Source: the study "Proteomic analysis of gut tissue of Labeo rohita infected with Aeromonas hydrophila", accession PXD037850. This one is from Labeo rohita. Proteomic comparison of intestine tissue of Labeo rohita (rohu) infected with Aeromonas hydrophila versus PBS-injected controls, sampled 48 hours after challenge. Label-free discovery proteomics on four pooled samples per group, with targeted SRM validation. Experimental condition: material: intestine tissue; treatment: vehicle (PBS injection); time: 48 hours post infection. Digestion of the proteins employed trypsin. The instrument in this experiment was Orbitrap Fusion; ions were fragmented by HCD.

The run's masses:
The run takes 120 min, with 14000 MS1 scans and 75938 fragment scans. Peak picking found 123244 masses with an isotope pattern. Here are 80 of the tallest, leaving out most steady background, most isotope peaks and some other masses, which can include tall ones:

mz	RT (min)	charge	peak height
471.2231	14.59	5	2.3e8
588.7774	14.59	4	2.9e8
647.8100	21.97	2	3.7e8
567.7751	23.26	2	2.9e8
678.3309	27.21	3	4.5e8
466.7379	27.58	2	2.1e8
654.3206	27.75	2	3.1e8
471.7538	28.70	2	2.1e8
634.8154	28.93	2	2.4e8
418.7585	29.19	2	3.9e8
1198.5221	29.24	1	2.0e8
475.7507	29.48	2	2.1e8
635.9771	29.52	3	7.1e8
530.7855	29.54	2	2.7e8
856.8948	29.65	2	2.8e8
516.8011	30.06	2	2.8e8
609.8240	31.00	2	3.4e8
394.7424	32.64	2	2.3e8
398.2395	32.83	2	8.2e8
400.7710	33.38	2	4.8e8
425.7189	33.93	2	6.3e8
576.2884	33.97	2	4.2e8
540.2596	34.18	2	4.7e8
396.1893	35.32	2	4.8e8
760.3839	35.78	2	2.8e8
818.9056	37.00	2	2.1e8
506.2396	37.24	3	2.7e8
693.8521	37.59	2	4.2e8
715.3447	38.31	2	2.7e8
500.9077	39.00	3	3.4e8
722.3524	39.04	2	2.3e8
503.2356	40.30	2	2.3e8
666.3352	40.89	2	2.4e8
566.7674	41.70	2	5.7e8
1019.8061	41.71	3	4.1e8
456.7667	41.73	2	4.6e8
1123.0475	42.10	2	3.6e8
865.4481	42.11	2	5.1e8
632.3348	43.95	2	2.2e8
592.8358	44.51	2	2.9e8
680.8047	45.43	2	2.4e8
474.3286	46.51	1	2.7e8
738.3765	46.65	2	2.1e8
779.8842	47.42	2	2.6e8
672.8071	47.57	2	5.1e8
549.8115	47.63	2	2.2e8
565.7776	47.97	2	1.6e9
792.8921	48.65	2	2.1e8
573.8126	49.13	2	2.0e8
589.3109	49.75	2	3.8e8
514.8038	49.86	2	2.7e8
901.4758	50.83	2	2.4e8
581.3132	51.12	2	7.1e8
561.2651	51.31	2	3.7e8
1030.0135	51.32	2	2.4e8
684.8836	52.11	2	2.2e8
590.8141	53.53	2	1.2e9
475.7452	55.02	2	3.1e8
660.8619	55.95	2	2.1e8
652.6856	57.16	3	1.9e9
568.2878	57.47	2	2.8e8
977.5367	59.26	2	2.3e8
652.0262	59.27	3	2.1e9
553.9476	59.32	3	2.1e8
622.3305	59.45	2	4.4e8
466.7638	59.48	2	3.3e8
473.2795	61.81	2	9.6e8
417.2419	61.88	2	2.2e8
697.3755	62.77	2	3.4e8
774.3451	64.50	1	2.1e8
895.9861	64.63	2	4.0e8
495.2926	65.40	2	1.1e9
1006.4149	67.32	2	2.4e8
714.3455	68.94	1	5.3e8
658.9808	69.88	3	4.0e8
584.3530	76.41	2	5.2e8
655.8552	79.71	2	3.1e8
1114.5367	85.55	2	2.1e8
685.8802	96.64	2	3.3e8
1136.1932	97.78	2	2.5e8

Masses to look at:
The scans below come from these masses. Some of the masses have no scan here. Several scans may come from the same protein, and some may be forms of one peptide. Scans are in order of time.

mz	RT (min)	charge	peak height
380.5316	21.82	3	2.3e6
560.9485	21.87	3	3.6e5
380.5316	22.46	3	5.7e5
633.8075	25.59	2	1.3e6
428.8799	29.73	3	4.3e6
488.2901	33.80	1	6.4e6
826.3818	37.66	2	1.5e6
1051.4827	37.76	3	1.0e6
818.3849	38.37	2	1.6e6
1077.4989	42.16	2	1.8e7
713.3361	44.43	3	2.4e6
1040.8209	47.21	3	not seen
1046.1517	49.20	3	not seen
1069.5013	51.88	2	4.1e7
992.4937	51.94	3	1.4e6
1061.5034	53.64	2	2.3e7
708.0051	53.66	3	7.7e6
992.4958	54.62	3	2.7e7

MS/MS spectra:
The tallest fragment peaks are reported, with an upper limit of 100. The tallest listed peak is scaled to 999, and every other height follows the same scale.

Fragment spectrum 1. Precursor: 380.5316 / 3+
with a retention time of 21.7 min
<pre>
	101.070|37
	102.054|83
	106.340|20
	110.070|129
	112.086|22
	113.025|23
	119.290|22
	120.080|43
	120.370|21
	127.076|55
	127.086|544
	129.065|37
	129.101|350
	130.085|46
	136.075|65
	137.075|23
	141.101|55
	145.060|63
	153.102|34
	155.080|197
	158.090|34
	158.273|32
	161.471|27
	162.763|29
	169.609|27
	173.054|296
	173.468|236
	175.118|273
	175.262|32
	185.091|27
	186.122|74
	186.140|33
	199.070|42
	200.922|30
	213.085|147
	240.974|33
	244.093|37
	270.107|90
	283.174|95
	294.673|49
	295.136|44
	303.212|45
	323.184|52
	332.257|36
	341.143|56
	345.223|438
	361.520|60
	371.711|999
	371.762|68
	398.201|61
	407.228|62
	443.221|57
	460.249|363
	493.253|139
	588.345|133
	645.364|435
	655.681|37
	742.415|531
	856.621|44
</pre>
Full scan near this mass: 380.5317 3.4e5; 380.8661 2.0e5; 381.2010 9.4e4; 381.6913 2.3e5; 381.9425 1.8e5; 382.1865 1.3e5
What each peak is: 101.070 = int GA-CO; 112.086 = imm(R-NH3); 127.086 = a2+; 129.065 = int GA; 145.060 = int DG-CO; 155.080 = b2+; 158.090 = y1-NH3+; 173.054 = int DG; 175.118 = y1+; 185.091 = int PD-CO; 186.122 = int GK; 213.085 = int PD; 244.093 = int DGA; 270.107 = b3+; 283.174 = int PGK; 294.673 = y5++; 323.184 = y6++; 341.143 = int PDGA; 345.223 = y3+; 361.520 = y11+++; 371.711 = y7++; 398.201 = int PGKD; 407.228 = y8++; 443.221 = y4-NH3+; 460.249 = y4+; 493.253 = y10++; 588.345 = y5+; 645.364 = y6+; 742.415 = y7+
Leading candidate: GPDGAPGKDGLR - 99%
Source protein: Collagen alpha-1(I) chain (H4Q32_017025, A0ABQ8M7K3)

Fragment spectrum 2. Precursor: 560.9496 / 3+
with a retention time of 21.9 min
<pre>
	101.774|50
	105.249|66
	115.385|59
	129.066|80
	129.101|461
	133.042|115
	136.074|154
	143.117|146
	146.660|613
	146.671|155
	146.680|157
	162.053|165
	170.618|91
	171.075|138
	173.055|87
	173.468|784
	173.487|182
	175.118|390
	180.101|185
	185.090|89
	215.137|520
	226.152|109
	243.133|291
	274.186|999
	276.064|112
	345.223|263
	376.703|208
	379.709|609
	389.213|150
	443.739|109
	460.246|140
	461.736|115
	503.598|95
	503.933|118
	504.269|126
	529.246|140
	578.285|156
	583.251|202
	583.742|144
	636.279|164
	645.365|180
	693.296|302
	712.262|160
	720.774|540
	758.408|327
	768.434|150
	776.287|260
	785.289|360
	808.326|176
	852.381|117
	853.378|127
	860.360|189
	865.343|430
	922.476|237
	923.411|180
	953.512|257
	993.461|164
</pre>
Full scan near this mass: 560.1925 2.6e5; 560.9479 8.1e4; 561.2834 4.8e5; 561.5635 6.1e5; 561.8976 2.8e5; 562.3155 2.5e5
Compared with scan 1, this peptide measures about 541.25 Da heavier. Recurring here: scan 1's y1+, y3+, y4+ and y6+.
What each peak is: 173.055 = b2+; 175.118 = y1+; 345.223 = y3+; 379.709 = y7++; 443.739 = y9++; 460.246 = y4+; 503.598 = y16+++; 503.933 = y16+++ 13C; 504.269 = y16+++ 13C2; 578.285 = y12++; 645.365 = y6+; 758.408 = y7+; 852.381 = b10+; 853.378 = b10+ 13C; 923.411 = b11+
Leading candidate: GDAGPKGPDGAP(ox)GKDGLR - 90%
Source protein: Collagen alpha-1(I) chain (H4Q32_017025, A0ABQ8M7K3)

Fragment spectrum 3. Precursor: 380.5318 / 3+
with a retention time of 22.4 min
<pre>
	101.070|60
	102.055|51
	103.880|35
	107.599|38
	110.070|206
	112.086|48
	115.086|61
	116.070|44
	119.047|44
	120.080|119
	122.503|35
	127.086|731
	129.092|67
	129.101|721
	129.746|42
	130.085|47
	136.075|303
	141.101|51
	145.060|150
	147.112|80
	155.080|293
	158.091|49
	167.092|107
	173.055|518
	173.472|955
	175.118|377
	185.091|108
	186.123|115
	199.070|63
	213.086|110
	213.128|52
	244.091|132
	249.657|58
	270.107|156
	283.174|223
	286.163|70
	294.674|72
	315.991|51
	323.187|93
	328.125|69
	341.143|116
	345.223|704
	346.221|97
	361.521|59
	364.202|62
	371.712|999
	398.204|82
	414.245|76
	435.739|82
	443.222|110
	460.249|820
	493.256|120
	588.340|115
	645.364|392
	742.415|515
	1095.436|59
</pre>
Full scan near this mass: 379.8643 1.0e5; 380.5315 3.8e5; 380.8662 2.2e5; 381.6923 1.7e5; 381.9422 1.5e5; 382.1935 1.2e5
The same precursor as scan 1. Recurring here: scan 1's y5+, y5++, y6+, y6++, y7+, y7++, y10++ and y11+++.
What each peak is: 112.086 = imm(R-NH3); 127.086 = a2+; 145.060 = int DG-CO; 155.080 = b2+; 158.091 = y1-NH3+; 173.055 = int DG; 175.118 = y1+; 185.091 = int PD-CO; 186.123 = int GK; 213.086 = int PD; 244.091 = int DGA; 270.107 = b3+; 283.174 = int PGK; 286.163 = y5-NH3++; 294.674 = y5++; 323.187 = y6++; 341.143 = int PDGA; 345.223 = y3+; 361.521 = y11+++; 371.712 = y7++; 398.204 = int PGKD; 435.739 = y9++; 443.222 = y4-NH3+; 460.249 = y4+; 493.256 = y10++; 588.340 = y5+; 645.364 = y6+; 742.415 = y7+
Leading candidate: GPDGAPGKDGLR - 99%
Source protein: Collagen alpha-1(I) chain (H4Q32_017025, A0ABQ8M7K3)

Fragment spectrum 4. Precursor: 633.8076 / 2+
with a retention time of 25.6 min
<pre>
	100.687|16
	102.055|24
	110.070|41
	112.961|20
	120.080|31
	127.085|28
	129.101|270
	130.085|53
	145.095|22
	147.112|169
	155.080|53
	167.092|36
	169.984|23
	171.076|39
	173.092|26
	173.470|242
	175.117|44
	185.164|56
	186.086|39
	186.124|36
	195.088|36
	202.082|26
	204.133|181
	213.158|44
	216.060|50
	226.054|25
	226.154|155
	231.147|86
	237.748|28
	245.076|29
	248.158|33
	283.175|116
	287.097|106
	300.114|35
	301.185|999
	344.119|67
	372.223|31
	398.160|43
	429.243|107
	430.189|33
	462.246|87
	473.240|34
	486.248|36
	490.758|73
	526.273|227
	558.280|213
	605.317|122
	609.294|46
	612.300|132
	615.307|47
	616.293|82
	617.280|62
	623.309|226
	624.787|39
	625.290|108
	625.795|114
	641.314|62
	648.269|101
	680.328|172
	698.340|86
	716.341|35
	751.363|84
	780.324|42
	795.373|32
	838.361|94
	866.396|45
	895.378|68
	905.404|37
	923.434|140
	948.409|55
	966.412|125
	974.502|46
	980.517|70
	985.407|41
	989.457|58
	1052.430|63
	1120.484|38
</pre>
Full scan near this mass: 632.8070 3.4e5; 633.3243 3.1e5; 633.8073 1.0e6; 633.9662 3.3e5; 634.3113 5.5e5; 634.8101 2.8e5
What each peak is: 127.085 = int GP-CO; 129.101 = y1-H2O+; 130.085 = y1-NH3+; 147.112 = y1+; 155.080 = int GP; 186.124 = y2-H2O+; 204.133 = y2+; 216.060 = b2+; 226.154 = int PK; 283.175 = y3-H2O+; 287.097 = b3+; 301.185 = y3+; 344.119 = b4+; 372.223 = y4+; 429.243 = y5+; 462.246 = y10++; 490.758 = y11++; 526.273 = y12++; 623.309 = y7-H2O+; 624.787 = prec-H2O++; 625.290 = prec-NH3++; 625.795 = prec-NH3++ 13C; 641.314 = y7+; 680.328 = y8-H2O+; 698.340 = y8+; 838.361 = b9+; 895.378 = b10+; 948.409 = b11-H2O+; 966.412 = b11+; 980.517 = y11+; 1120.484 = b13+
Leading candidate: (carb)-GDAGPKGPDGAPGK - 90%
Source protein: Collagen alpha-1(I) chain (H4Q32_017025, A0ABQ8M7K3)

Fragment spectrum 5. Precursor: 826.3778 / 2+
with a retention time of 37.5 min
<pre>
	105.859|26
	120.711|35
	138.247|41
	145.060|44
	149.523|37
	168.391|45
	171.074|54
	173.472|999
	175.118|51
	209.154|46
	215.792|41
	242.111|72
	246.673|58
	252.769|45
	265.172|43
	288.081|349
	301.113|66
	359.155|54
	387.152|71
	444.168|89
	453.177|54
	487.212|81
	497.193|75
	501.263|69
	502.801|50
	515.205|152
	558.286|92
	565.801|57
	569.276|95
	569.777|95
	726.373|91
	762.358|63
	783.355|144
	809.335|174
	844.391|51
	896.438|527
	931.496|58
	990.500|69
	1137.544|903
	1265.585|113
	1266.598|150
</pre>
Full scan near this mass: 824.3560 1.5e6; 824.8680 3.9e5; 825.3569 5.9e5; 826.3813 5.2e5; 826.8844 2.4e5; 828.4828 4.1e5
What each peak is: 145.060 = a2+; 171.074 = int P(ox)G; 242.111 = int GAP(ox); 288.081 = b3+; 359.155 = a4+; 387.152 = b4+; 444.168 = b5+; 487.212 = a6+; 497.193 = b6-H2O+; 501.263 = y5+; 515.205 = b6+; 558.286 = y6+; 569.276 = y13++; 569.777 = y13++ 13C; 726.373 = y8+; 896.438 = y10+; 1137.544 = y13+
Leading candidate: DGDVGAP(ox)GAP(ox)GPAGPAGEK - 40%
Source protein: Collagen alpha-1(I) chain (H4Q32_017025, A0ABQ8M7K3), if the peptide is right

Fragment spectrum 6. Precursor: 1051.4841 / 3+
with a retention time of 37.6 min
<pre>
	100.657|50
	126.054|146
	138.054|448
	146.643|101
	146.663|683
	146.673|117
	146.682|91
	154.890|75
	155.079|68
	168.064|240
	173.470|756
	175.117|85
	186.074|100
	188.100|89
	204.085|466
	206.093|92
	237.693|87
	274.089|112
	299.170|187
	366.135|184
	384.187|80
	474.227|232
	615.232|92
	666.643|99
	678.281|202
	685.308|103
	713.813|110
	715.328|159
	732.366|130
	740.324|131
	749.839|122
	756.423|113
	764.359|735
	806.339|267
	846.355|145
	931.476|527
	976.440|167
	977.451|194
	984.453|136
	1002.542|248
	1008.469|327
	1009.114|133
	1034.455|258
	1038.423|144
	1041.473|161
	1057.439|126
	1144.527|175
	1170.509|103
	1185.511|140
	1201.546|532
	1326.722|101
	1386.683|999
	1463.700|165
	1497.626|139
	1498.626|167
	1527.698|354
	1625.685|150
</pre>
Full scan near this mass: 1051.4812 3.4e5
What each peak is: 175.117 = y1+; 299.170 = int GLQ; 384.187 = int P(ox)GGVG; 474.227 = y4+; 678.281 = y6+; 713.813 = b17++; 740.324 = b18-H2O++; 764.359 = y16++; 806.339 = y7+; 976.440 = y9+; 977.451 = y9+ 13C; 984.453 = y22++; 1144.527 = y11+; 1185.511 = b14+; 1201.546 = y12+; 1463.700 = y16-CH4SO+; 1497.626 = b18+; 1498.626 = b18+ 13C; 1527.698 = y16+; 1625.685 = b20+
Leading candidate: GAP(ox)GSAGNDGAKGEP(ox)GAAGAP(ox)GGVGPAGLQGM(ox)P(ox)GER - 30%
Source protein: Collagen alpha-1(I) chain (H4Q32_017025, A0ABQ8M7K3), if the peptide is right

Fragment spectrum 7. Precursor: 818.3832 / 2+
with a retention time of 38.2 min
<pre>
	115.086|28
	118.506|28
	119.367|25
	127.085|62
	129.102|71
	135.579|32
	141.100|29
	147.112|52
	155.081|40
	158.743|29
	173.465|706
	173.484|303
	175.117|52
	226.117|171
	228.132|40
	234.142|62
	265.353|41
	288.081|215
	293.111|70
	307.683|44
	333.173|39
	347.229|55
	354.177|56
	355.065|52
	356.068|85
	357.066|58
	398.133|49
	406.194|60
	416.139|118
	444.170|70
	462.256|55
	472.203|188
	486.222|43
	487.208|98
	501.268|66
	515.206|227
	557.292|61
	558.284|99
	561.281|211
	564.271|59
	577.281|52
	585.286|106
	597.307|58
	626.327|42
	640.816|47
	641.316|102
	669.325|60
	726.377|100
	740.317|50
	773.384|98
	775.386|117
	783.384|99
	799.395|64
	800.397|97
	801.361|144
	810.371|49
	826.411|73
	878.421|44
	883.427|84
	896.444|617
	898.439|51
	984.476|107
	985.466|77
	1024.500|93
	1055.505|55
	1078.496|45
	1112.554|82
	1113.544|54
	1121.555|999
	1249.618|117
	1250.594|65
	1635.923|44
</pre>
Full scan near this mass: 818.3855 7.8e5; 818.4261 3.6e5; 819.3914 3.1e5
What each peak is: 129.102 = y1-H2O+; 147.112 = y1+; 226.117 = int GAP; 228.132 = int VGA; 288.081 = b3+; 333.173 = y3+; 444.170 = b5+; 501.268 = y5+; 515.206 = b6+; 558.284 = y6+; 561.281 = y13++; 726.377 = y8+; 740.317 = b9+; 878.421 = y10-H2O+; 896.444 = y10+; 1024.500 = y12+; 1121.555 = y13+; 1249.618 = y15+
Leading candidate: DGDVGAPGAP(ox)GPAGPAGEK - 70%
Source protein: Collagen alpha-1(I) chain (H4Q32_017025, A0ABQ8M7K3), if the peptide is right

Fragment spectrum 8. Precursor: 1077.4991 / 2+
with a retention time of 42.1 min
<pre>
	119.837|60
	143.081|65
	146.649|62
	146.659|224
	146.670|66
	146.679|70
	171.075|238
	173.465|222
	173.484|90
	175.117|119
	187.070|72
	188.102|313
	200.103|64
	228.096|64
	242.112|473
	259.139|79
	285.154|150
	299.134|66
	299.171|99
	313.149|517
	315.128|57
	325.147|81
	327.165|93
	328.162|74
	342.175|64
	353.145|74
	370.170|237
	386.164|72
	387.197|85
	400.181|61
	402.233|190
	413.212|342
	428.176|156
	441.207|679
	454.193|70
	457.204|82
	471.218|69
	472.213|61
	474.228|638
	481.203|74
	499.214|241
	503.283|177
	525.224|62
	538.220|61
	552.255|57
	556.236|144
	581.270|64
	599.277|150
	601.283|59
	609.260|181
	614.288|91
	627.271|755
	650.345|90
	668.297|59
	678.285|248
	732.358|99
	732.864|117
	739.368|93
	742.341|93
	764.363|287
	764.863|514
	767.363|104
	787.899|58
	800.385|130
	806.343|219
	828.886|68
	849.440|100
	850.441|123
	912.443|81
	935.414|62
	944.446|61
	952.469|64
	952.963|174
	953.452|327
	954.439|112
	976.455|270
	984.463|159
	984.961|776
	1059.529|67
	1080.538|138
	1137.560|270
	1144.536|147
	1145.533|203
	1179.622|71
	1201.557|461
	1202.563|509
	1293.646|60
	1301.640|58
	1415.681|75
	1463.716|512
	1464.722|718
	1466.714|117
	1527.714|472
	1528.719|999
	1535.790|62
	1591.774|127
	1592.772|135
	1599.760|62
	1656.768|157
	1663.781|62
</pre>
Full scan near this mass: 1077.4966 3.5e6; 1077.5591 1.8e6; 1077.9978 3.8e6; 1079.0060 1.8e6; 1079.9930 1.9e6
What each peak is: 175.117 = y1+; 187.070 = b2+; 200.103 = int GAA; 228.096 = int P(ox)GG; 242.112 = int P(ox)GA; 299.134 = int GAP(ox)G; 299.171 = int GLQ; 313.149 = int P(ox)GAA; 327.165 = int P(ox)GGV; 370.170 = int P(ox)GAAG; 400.181 = a5+; 428.176 = b5+; 441.207 = int P(ox)GAAGA; 457.204 = y4-NH3+; 471.218 = a6+; 474.228 = y4+; 481.203 = b6-H2O+; 499.214 = b6+; 538.220 = b7-H2O+; 556.236 = b7+; 599.277 = a8+; 601.283 = y12++; 609.260 = b8-H2O+; 614.288 = y6-CH4SO+; 627.271 = b8+; 678.285 = y6+; 732.358 = y16-CH4SO++; 732.864 = y16-CH4SO++ 13C; 742.341 = y7-CH4SO+; 764.363 = y16++; 764.863 = y16++ 13C; 806.343 = y7+; 935.414 = b12-H2O+; 952.469 = y22-CH4SO++; 976.455 = y9+; 984.463 = y22++; 1080.538 = y11-CH4SO+; 1137.560 = y12-CH4SO+; 1144.536 = y11+; 1145.533 = y11+ 13C; 1201.557 = y12+; 1202.563 = y12+ 13C; 1293.646 = y14-CH4SO+; 1463.716 = y16-CH4SO+; 1464.722 = y16-CH4SO+ 13C; 1527.714 = y16+; 1591.774 = y18-CH4SO+; 1592.772 = y18-CH4SO+ 13C
Leading candidate: GEP(ox)GAAGAP(ox)GGVGPAGLQGM(ox)P(ox)GER - 70%
Source protein: Collagen alpha-1(I) chain (H4Q32_017025, A0ABQ8M7K3), if the peptide is right

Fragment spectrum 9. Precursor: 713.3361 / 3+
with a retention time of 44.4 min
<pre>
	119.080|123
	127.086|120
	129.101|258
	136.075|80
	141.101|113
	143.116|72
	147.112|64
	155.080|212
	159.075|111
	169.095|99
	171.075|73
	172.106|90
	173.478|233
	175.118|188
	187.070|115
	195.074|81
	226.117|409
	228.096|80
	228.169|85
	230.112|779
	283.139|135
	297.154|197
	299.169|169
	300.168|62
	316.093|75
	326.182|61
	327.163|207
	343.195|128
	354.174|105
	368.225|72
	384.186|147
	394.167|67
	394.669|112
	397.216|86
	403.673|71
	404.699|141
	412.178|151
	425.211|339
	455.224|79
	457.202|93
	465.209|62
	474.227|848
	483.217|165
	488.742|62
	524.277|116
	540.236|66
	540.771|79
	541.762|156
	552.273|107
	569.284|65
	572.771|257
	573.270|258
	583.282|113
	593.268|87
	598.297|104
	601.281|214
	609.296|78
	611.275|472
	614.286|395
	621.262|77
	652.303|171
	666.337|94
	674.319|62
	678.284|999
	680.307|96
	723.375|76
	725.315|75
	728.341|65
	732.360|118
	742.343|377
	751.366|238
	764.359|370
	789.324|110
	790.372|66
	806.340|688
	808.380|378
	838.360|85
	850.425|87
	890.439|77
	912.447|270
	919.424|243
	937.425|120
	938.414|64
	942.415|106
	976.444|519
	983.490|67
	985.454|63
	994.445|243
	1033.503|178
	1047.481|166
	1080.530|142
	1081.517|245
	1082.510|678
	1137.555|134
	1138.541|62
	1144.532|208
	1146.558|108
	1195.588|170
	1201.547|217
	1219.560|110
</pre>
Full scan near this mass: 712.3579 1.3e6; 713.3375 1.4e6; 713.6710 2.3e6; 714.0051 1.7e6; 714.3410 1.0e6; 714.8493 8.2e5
What each peak is: 127.086 = int PG-CO; 141.101 = int PA-CO; 155.080 = int PG; 159.075 = a2+; 169.095 = int PA; 171.075 = int P(ox)G; 175.118 = y1+; 187.070 = b2+; 226.117 = int PGA; 228.096 = int P(ox)GG; 283.139 = int GPAG; 297.154 = int PGAA; 299.169 = int GLQ; 327.163 = int P(ox)GGV; 354.174 = int PGAAG; 384.186 = a5+; 394.167 = b5-H2O+; 394.669 = y7-H2O++; 403.673 = y7++; 412.178 = b5+; 425.211 = int PGAAGA; 455.224 = a6+; 457.202 = y4-NH3+; 465.209 = b6-H2O+; 474.227 = y4+; 483.217 = b6+; 524.277 = int PAGLQG; 540.236 = b7+; 540.771 = y11-CH4SO++; 569.284 = y12-CH4SO++; 572.771 = y11++; 573.270 = y11++ 13C; 583.282 = a8+; 593.268 = b8-H2O+; 601.281 = y12++; 611.275 = b8+; 614.286 = y6-CH4SO+; 621.262 = y5+; 678.284 = y6+; 732.360 = y16-CH4SO++; 742.343 = y7-CH4SO+; 764.359 = y16++; 806.340 = y7+; 838.360 = b11+; 912.447 = y9-CH4SO+; 919.424 = y8+; 937.425 = b12+; 976.444 = y9+; 983.490 = y10-CH4SO+; 994.445 = b13+; 1047.481 = y10+; 1080.530 = y11-CH4SO+; 1137.555 = y12-CH4SO+; 1144.532 = y11+; 1201.547 = y12+; 1219.560 = b16+
Leading candidate: GEPGAAGAP(ox)GGVGPAGLQGM(ox)P(ox)GER - 70%
Source protein: Collagen alpha-1(I) chain (H4Q32_017025, A0ABQ8M7K3), if the peptide is right

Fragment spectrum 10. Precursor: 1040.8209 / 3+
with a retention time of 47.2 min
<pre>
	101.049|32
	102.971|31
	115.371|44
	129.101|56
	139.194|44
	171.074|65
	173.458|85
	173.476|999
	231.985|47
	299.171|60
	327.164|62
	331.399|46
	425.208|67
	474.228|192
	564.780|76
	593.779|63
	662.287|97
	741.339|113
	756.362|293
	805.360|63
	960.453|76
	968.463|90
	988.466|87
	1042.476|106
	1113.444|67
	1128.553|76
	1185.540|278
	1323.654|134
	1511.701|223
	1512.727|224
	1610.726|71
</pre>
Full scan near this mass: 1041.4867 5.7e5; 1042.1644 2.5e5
What each peak is: 299.171 = int GLQ; 327.164 = int P(ox)GGV; 474.228 = y4+; 564.780 = y11++; 662.287 = y6+; 741.339 = b18++; 756.362 = y16++; 805.360 = b20++; 960.453 = y9+; 968.463 = y22++; 1128.553 = y11+; 1323.654 = y14-H2O+; 1511.701 = y16+
Leading candidate: GAP(ox)GSAGNDGAKGEPGAAGAP(ox)GGVGPAGLQGMP(ox)GER - 30%
Source protein: Collagen alpha-1(I) chain (H4Q32_017025, A0ABQ8M7K3), if the peptide is right

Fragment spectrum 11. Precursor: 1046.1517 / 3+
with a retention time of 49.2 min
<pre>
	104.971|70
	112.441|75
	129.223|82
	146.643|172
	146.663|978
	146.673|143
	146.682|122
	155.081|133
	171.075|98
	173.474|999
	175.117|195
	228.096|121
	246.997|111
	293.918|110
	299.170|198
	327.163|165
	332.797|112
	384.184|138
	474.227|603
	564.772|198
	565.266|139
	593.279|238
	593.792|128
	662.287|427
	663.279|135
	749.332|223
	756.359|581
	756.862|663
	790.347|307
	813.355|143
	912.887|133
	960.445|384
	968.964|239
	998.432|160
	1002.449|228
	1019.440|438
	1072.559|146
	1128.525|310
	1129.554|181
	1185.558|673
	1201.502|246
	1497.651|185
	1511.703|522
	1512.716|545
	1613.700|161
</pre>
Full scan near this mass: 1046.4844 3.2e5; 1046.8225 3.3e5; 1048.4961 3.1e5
What each peak is: 155.081 = int GP; 171.075 = int P(ox)G; 175.117 = y1+; 228.096 = int P(ox)GG; 299.170 = int GLQ; 327.163 = int P(ox)GGV; 384.184 = int P(ox)GGVG; 474.227 = y4+; 564.772 = y11++; 593.279 = y12++; 662.287 = y6+; 749.332 = b18++; 756.359 = y16++; 756.862 = y16++ 13C; 790.347 = y7+; 813.355 = b20++; 960.445 = y9+; 1128.525 = y11+; 1185.558 = y12+; 1497.651 = b18+; 1511.703 = y16+; 1512.716 = y16+ 13C
Leading candidate: GAP(ox)GSAGNDGAKGEP(ox)GAAGAP(ox)GGVGPAGLQGMP(ox)GER - 30%
Source protein: Collagen alpha-1(I) chain (H4Q32_017025, A0ABQ8M7K3), if the peptide is right

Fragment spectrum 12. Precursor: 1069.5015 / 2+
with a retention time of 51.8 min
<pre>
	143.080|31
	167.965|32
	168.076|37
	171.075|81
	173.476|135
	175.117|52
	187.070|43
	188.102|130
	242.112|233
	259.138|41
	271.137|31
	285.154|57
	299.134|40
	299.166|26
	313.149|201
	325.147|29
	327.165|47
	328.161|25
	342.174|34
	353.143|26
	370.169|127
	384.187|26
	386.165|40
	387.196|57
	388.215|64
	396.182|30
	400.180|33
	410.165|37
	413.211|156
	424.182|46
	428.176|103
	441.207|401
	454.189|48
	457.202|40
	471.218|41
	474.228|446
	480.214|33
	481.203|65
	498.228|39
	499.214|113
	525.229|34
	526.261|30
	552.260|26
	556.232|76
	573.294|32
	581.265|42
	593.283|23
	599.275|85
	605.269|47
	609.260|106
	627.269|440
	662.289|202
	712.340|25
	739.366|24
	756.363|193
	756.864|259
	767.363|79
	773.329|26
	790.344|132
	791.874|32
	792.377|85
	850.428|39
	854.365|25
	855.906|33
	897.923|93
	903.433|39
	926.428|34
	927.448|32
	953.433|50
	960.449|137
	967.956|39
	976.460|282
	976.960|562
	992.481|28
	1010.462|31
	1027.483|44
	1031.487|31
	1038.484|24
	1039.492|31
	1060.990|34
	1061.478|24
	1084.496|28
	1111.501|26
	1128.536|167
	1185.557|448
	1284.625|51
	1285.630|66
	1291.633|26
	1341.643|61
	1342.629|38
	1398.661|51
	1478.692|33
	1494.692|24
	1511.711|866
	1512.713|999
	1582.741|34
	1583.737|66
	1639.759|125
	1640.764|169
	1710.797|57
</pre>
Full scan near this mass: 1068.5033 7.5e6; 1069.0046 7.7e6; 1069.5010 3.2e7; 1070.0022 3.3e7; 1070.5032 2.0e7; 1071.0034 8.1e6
What each peak is: 143.080 = int AA; 171.075 = int P(ox)G; 175.117 = y1+; 187.070 = b2+; 242.112 = int P(ox)GA; 271.137 = int AAGA; 299.134 = int GAP(ox)G; 313.149 = int P(ox)GAA; 327.165 = int P(ox)GGV; 370.169 = int P(ox)GAAG; 384.187 = int P(ox)GGVG; 400.180 = a5+; 410.165 = b5-H2O+; 428.176 = b5+; 441.207 = int P(ox)GAAGA; 457.202 = y4-NH3+; 471.218 = a6+; 474.228 = y4+; 481.203 = b6-H2O+; 499.214 = b6+; 556.232 = b7+; 593.283 = y12++; 599.275 = a8+; 605.269 = y5+; 609.260 = b8-H2O+; 627.269 = b8+; 662.289 = y6+; 756.363 = y16++; 756.864 = y16++ 13C; 773.329 = y7-NH3+; 790.344 = y7+; 791.874 = y17++; 854.365 = b11+; 855.906 = y19++; 903.433 = y8+; 953.433 = b12+; 960.449 = y9+; 967.956 = y22-NH3++; 976.460 = y22++; 976.960 = y22++ 13C; 1010.462 = b13+; 1031.487 = y10+; 1060.990 = prec-NH3++; 1111.501 = y11-NH3+; 1128.536 = y11+; 1185.557 = y12+; 1284.625 = y13+; 1285.630 = y13+ 13C; 1341.643 = y14+; 1398.661 = y15+; 1494.692 = y16-NH3+; 1511.711 = y16+; 1512.713 = y16+ 13C; 1582.741 = y17+; 1639.759 = y18+; 1640.764 = y18+ 13C; 1710.797 = y19+
Leading candidate: GEP(ox)GAAGAP(ox)GGVGPAGLQGMP(ox)GER - 70%
Source protein: Collagen alpha-1(I) chain (H4Q32_017025, A0ABQ8M7K3), if the peptide is right

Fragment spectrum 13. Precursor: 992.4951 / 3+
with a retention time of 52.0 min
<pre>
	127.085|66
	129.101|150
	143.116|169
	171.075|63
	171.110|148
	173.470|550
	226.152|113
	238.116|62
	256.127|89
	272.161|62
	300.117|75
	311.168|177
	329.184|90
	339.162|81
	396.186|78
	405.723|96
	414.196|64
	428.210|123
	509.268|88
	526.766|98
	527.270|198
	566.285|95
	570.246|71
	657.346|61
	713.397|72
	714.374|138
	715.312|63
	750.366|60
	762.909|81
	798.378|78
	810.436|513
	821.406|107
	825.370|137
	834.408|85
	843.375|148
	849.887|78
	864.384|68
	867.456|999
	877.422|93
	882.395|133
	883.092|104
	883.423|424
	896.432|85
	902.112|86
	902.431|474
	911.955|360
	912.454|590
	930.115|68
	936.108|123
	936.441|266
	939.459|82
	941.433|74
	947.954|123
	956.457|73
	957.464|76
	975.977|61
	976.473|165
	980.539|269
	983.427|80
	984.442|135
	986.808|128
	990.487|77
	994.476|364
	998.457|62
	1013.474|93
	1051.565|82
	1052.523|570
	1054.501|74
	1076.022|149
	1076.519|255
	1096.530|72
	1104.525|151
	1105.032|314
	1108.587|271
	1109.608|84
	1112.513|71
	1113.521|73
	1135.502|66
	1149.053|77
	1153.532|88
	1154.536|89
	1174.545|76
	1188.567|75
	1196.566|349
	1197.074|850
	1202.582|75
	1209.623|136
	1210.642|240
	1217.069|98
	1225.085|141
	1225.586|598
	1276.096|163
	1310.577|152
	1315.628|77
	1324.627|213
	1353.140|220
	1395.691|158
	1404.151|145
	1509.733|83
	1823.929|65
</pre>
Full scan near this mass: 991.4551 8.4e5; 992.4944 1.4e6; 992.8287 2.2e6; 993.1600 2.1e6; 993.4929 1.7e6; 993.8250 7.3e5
What each peak is: 143.116 = a2+; 171.110 = b2+; 238.116 = int TGP-H2O; 256.127 = int TGP; 300.117 = int P(ox)GE; 311.168 = b4-H2O+; 405.723 = y8++; 428.210 = int P(ox)GEK; 509.268 = b6-H2O+; 527.270 = b6+; 566.285 = b7-H2O+; 750.366 = b9-H2O+; 810.436 = y8+; 867.456 = y9+; 911.955 = y19++; 912.454 = y19++ 13C; 975.977 = y21++; 980.539 = y10+; 986.808 = prec-NH3+++; 998.457 = b23++; 1051.565 = y11+; 1076.022 = y23++; 1076.519 = y23++ 13C; 1104.525 = y24++; 1105.032 = y24++ 13C; 1108.587 = y12+; 1153.532 = b14+; 1154.536 = b14+ 13C; 1188.567 = b27++; 1196.566 = y26++; 1197.074 = y26++ 13C; 1217.069 = b28++; 1225.085 = y27++; 1315.628 = b30-NH3++; 1395.691 = y15+
Leading candidate: GLTGPTGPSGP(ox)SGAP(ox)GEKGETGAIGPP(ox)GLTGPR - 35%
Source protein: Collagen alpha-1(I) chain (H4Q32_017025, A0ABQ8M7K3), if the peptide is right

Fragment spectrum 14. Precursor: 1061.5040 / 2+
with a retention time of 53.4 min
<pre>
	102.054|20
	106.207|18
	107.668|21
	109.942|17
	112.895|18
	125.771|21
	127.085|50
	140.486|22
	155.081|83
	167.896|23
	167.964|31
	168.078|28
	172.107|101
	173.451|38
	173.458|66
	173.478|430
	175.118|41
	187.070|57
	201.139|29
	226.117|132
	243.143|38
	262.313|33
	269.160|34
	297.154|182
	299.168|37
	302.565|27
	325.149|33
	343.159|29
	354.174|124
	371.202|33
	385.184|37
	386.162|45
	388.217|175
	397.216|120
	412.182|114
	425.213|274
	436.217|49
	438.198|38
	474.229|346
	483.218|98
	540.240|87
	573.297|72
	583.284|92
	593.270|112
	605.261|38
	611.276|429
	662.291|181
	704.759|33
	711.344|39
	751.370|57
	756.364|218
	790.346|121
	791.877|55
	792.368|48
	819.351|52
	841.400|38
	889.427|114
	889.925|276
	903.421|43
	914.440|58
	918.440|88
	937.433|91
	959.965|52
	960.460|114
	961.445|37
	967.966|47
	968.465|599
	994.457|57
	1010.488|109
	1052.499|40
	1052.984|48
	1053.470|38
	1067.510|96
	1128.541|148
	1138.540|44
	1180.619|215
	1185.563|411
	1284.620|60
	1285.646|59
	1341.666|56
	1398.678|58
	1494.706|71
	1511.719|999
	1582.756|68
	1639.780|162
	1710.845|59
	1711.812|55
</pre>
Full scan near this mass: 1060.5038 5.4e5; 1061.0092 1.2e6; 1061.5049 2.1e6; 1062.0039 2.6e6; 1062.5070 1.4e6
What each peak is: 102.054 = imm(E); 127.085 = int PG-CO; 155.081 = int PG; 175.118 = y1+; 187.070 = b2+; 226.117 = int PGA; 297.154 = int PGAA; 299.168 = int GLQ; 354.174 = int PGAAG; 412.182 = b5+; 425.213 = int PGAAGA; 474.229 = y4+; 483.218 = b6+; 540.240 = b7+; 583.284 = a8+; 593.270 = b8-H2O+; 605.261 = y5+; 611.276 = b8+; 662.291 = y6+; 756.364 = y16++; 790.346 = y7+; 791.877 = y17++; 903.421 = y8+; 937.433 = b12+; 960.460 = y9+; 968.465 = y22++; 994.457 = b13+; 1052.499 = prec-H2O++; 1052.984 = prec-NH3++; 1128.541 = y11+; 1185.563 = y12+; 1284.620 = y13+; 1341.666 = y14+; 1398.678 = y15+; 1494.706 = y16-NH3+; 1511.719 = y16+; 1582.756 = y17+; 1639.780 = y18+
Leading candidate: GEPGAAGAP(ox)GGVGPAGLQGMP(ox)GER - 75%
Source protein: Collagen alpha-1(I) chain (H4Q32_017025, A0ABQ8M7K3), if the peptide is right

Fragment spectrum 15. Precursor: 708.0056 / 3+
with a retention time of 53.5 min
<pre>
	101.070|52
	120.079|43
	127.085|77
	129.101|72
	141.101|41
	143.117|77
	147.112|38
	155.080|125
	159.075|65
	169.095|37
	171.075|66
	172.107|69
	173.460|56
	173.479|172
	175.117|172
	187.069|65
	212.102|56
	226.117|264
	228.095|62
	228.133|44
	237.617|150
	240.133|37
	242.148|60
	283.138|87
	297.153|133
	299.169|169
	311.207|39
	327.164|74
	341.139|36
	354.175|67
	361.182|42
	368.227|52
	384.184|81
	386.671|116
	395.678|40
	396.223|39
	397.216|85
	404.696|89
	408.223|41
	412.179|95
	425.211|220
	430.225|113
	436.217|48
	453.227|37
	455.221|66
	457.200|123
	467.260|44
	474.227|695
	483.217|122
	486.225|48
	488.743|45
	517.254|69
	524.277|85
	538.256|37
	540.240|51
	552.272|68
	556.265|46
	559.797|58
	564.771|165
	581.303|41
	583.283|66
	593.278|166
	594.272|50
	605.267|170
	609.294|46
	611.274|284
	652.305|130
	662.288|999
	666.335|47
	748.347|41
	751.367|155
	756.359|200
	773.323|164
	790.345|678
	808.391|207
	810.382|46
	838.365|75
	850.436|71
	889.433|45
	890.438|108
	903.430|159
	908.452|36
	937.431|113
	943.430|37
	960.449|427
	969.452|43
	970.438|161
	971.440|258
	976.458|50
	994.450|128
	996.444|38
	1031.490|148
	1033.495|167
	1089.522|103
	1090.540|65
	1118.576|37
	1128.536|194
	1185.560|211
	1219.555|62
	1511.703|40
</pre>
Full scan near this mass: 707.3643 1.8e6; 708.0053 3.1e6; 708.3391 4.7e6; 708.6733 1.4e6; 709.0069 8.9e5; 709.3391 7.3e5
What each peak is: 101.070 = imm(Q); 127.085 = int PG-CO; 141.101 = int PA-CO; 155.080 = int PG; 159.075 = a2+; 169.095 = int PA; 171.075 = int P(ox)G; 175.117 = y1+; 187.069 = b2+; 226.117 = int PGA; 228.095 = int P(ox)GG; 237.617 = y4++; 242.148 = int LQ; 283.138 = int GPAG; 297.153 = int PGAA; 299.169 = int GLQ; 327.164 = int P(ox)GGV; 341.139 = b4+; 354.175 = int PGAAG; 361.182 = y3+; 384.184 = a5+; 386.671 = y7-H2O++; 395.678 = y7++; 412.179 = b5+; 425.211 = int PGAAGA; 455.221 = a6+; 457.200 = y4-NH3+; 467.260 = int PAGLQ; 474.227 = y4+; 483.217 = b6+; 524.277 = int PAGLQG; 540.240 = b7+; 556.265 = y11-NH3++; 564.771 = y11++; 583.283 = a8+; 593.278 = y12++; 605.267 = y5+; 611.274 = b8+; 662.288 = y6+; 756.359 = y16++; 773.323 = y7-NH3+; 790.345 = y7+; 838.365 = b11+; 903.430 = y8+; 937.431 = b12+; 943.430 = y9-NH3+; 960.449 = y9+; 994.450 = b13+; 1031.490 = y10+; 1128.536 = y11+; 1185.560 = y12+; 1219.555 = b16+; 1511.703 = y16+
Leading candidate: GEPGAAGAP(ox)GGVGPAGLQGMP(ox)GER - 70%
Source protein: Collagen alpha-1(I) chain (H4Q32_017025, A0ABQ8M7K3), if the peptide is right

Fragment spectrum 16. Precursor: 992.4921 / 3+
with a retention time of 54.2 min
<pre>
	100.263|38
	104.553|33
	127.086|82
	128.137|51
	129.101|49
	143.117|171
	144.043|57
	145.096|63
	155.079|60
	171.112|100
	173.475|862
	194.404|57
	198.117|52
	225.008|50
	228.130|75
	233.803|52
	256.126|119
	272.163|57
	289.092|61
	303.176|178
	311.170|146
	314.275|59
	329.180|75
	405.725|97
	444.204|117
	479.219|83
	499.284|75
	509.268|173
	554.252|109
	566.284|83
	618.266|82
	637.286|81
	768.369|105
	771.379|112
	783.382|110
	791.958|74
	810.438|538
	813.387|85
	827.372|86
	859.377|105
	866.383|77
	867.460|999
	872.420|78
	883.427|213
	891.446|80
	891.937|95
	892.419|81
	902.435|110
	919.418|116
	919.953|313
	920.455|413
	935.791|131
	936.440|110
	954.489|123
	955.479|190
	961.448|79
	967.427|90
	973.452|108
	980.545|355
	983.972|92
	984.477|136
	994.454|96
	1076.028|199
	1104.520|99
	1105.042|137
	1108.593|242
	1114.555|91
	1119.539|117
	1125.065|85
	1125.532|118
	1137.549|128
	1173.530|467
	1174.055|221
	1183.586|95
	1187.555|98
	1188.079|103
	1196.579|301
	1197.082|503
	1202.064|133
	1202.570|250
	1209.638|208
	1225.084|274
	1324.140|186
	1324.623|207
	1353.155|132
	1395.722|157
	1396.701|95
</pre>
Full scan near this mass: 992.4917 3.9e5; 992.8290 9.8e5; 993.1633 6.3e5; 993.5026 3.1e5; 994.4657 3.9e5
What each peak is: -
Leading candidate: no reliable match

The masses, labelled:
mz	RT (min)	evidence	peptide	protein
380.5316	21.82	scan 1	GPDGAPGKDGLR	Collagen alpha-1(I) chain (A0ABQ8M7K3)
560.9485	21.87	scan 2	GDAGPKGPDGAP(ox)GKDGLR	Collagen alpha-1(I) chain (A0ABQ8M7K3)
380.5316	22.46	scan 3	GPDGAPGKDGLR	Collagen alpha-1(I) chain (A0ABQ8M7K3)
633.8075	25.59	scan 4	(carb)-GDAGPKGPDGAPGK	Collagen alpha-1(I) chain (A0ABQ8M7K3)
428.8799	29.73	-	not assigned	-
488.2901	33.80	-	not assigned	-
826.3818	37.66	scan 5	DGDVGAP(ox)GAP(ox)GPAGPAGEK (only a guess)	Collagen alpha-1(I) chain (A0ABQ8M7K3), if the peptide is right
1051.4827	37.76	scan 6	GAP(ox)GSAGNDGAKGEP(ox)GAAGAP(ox)GGVGPAGLQGM(ox)P(ox)GER (only a guess)	Collagen alpha-1(I) chain (A0ABQ8M7K3), if the peptide is right
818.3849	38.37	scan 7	DGDVGAPGAP(ox)GPAGPAGEK (uncertain)	Collagen alpha-1(I) chain (A0ABQ8M7K3), if the peptide is right
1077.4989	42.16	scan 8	GEP(ox)GAAGAP(ox)GGVGPAGLQGM(ox)P(ox)GER (uncertain)	Collagen alpha-1(I) chain (A0ABQ8M7K3), if the peptide is right
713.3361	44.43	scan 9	GEPGAAGAP(ox)GGVGPAGLQGM(ox)P(ox)GER (uncertain)	Collagen alpha-1(I) chain (A0ABQ8M7K3), if the peptide is right
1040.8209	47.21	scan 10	GAP(ox)GSAGNDGAKGEPGAAGAP(ox)GGVGPAGLQGMP(ox)GER (only a guess)	Collagen alpha-1(I) chain (A0ABQ8M7K3), if the peptide is right
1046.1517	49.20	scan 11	GAP(ox)GSAGNDGAKGEP(ox)GAAGAP(ox)GGVGPAGLQGMP(ox)GER (only a guess)	Collagen alpha-1(I) chain (A0ABQ8M7K3), if the peptide is right
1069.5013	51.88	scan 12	GEP(ox)GAAGAP(ox)GGVGPAGLQGMP(ox)GER (uncertain)	Collagen alpha-1(I) chain (A0ABQ8M7K3), if the peptide is right
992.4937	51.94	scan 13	GLTGPTGPSGP(ox)SGAP(ox)GEKGETGAIGPP(ox)GLTGPR (only a guess)	Collagen alpha-1(I) chain (A0ABQ8M7K3), if the peptide is right
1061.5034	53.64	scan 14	GEPGAAGAP(ox)GGVGPAGLQGMP(ox)GER (uncertain)	Collagen alpha-1(I) chain (A0ABQ8M7K3), if the peptide is right
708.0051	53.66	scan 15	GEPGAAGAP(ox)GGVGPAGLQGMP(ox)GER (uncertain)	Collagen alpha-1(I) chain (A0ABQ8M7K3), if the peptide is right
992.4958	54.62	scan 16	not assigned	-

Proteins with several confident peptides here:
- Scans 1, 2, 3 and 4: 3 peptides of Collagen alpha-1(I) chain (H4Q32_017025, A0ABQ8M7K3). These scans cover residues 727-744 of its 1468 residues. Scans 5, 6, 7, 8, 9, 10, 11, 12, 13, 14 and 15 may belong here too.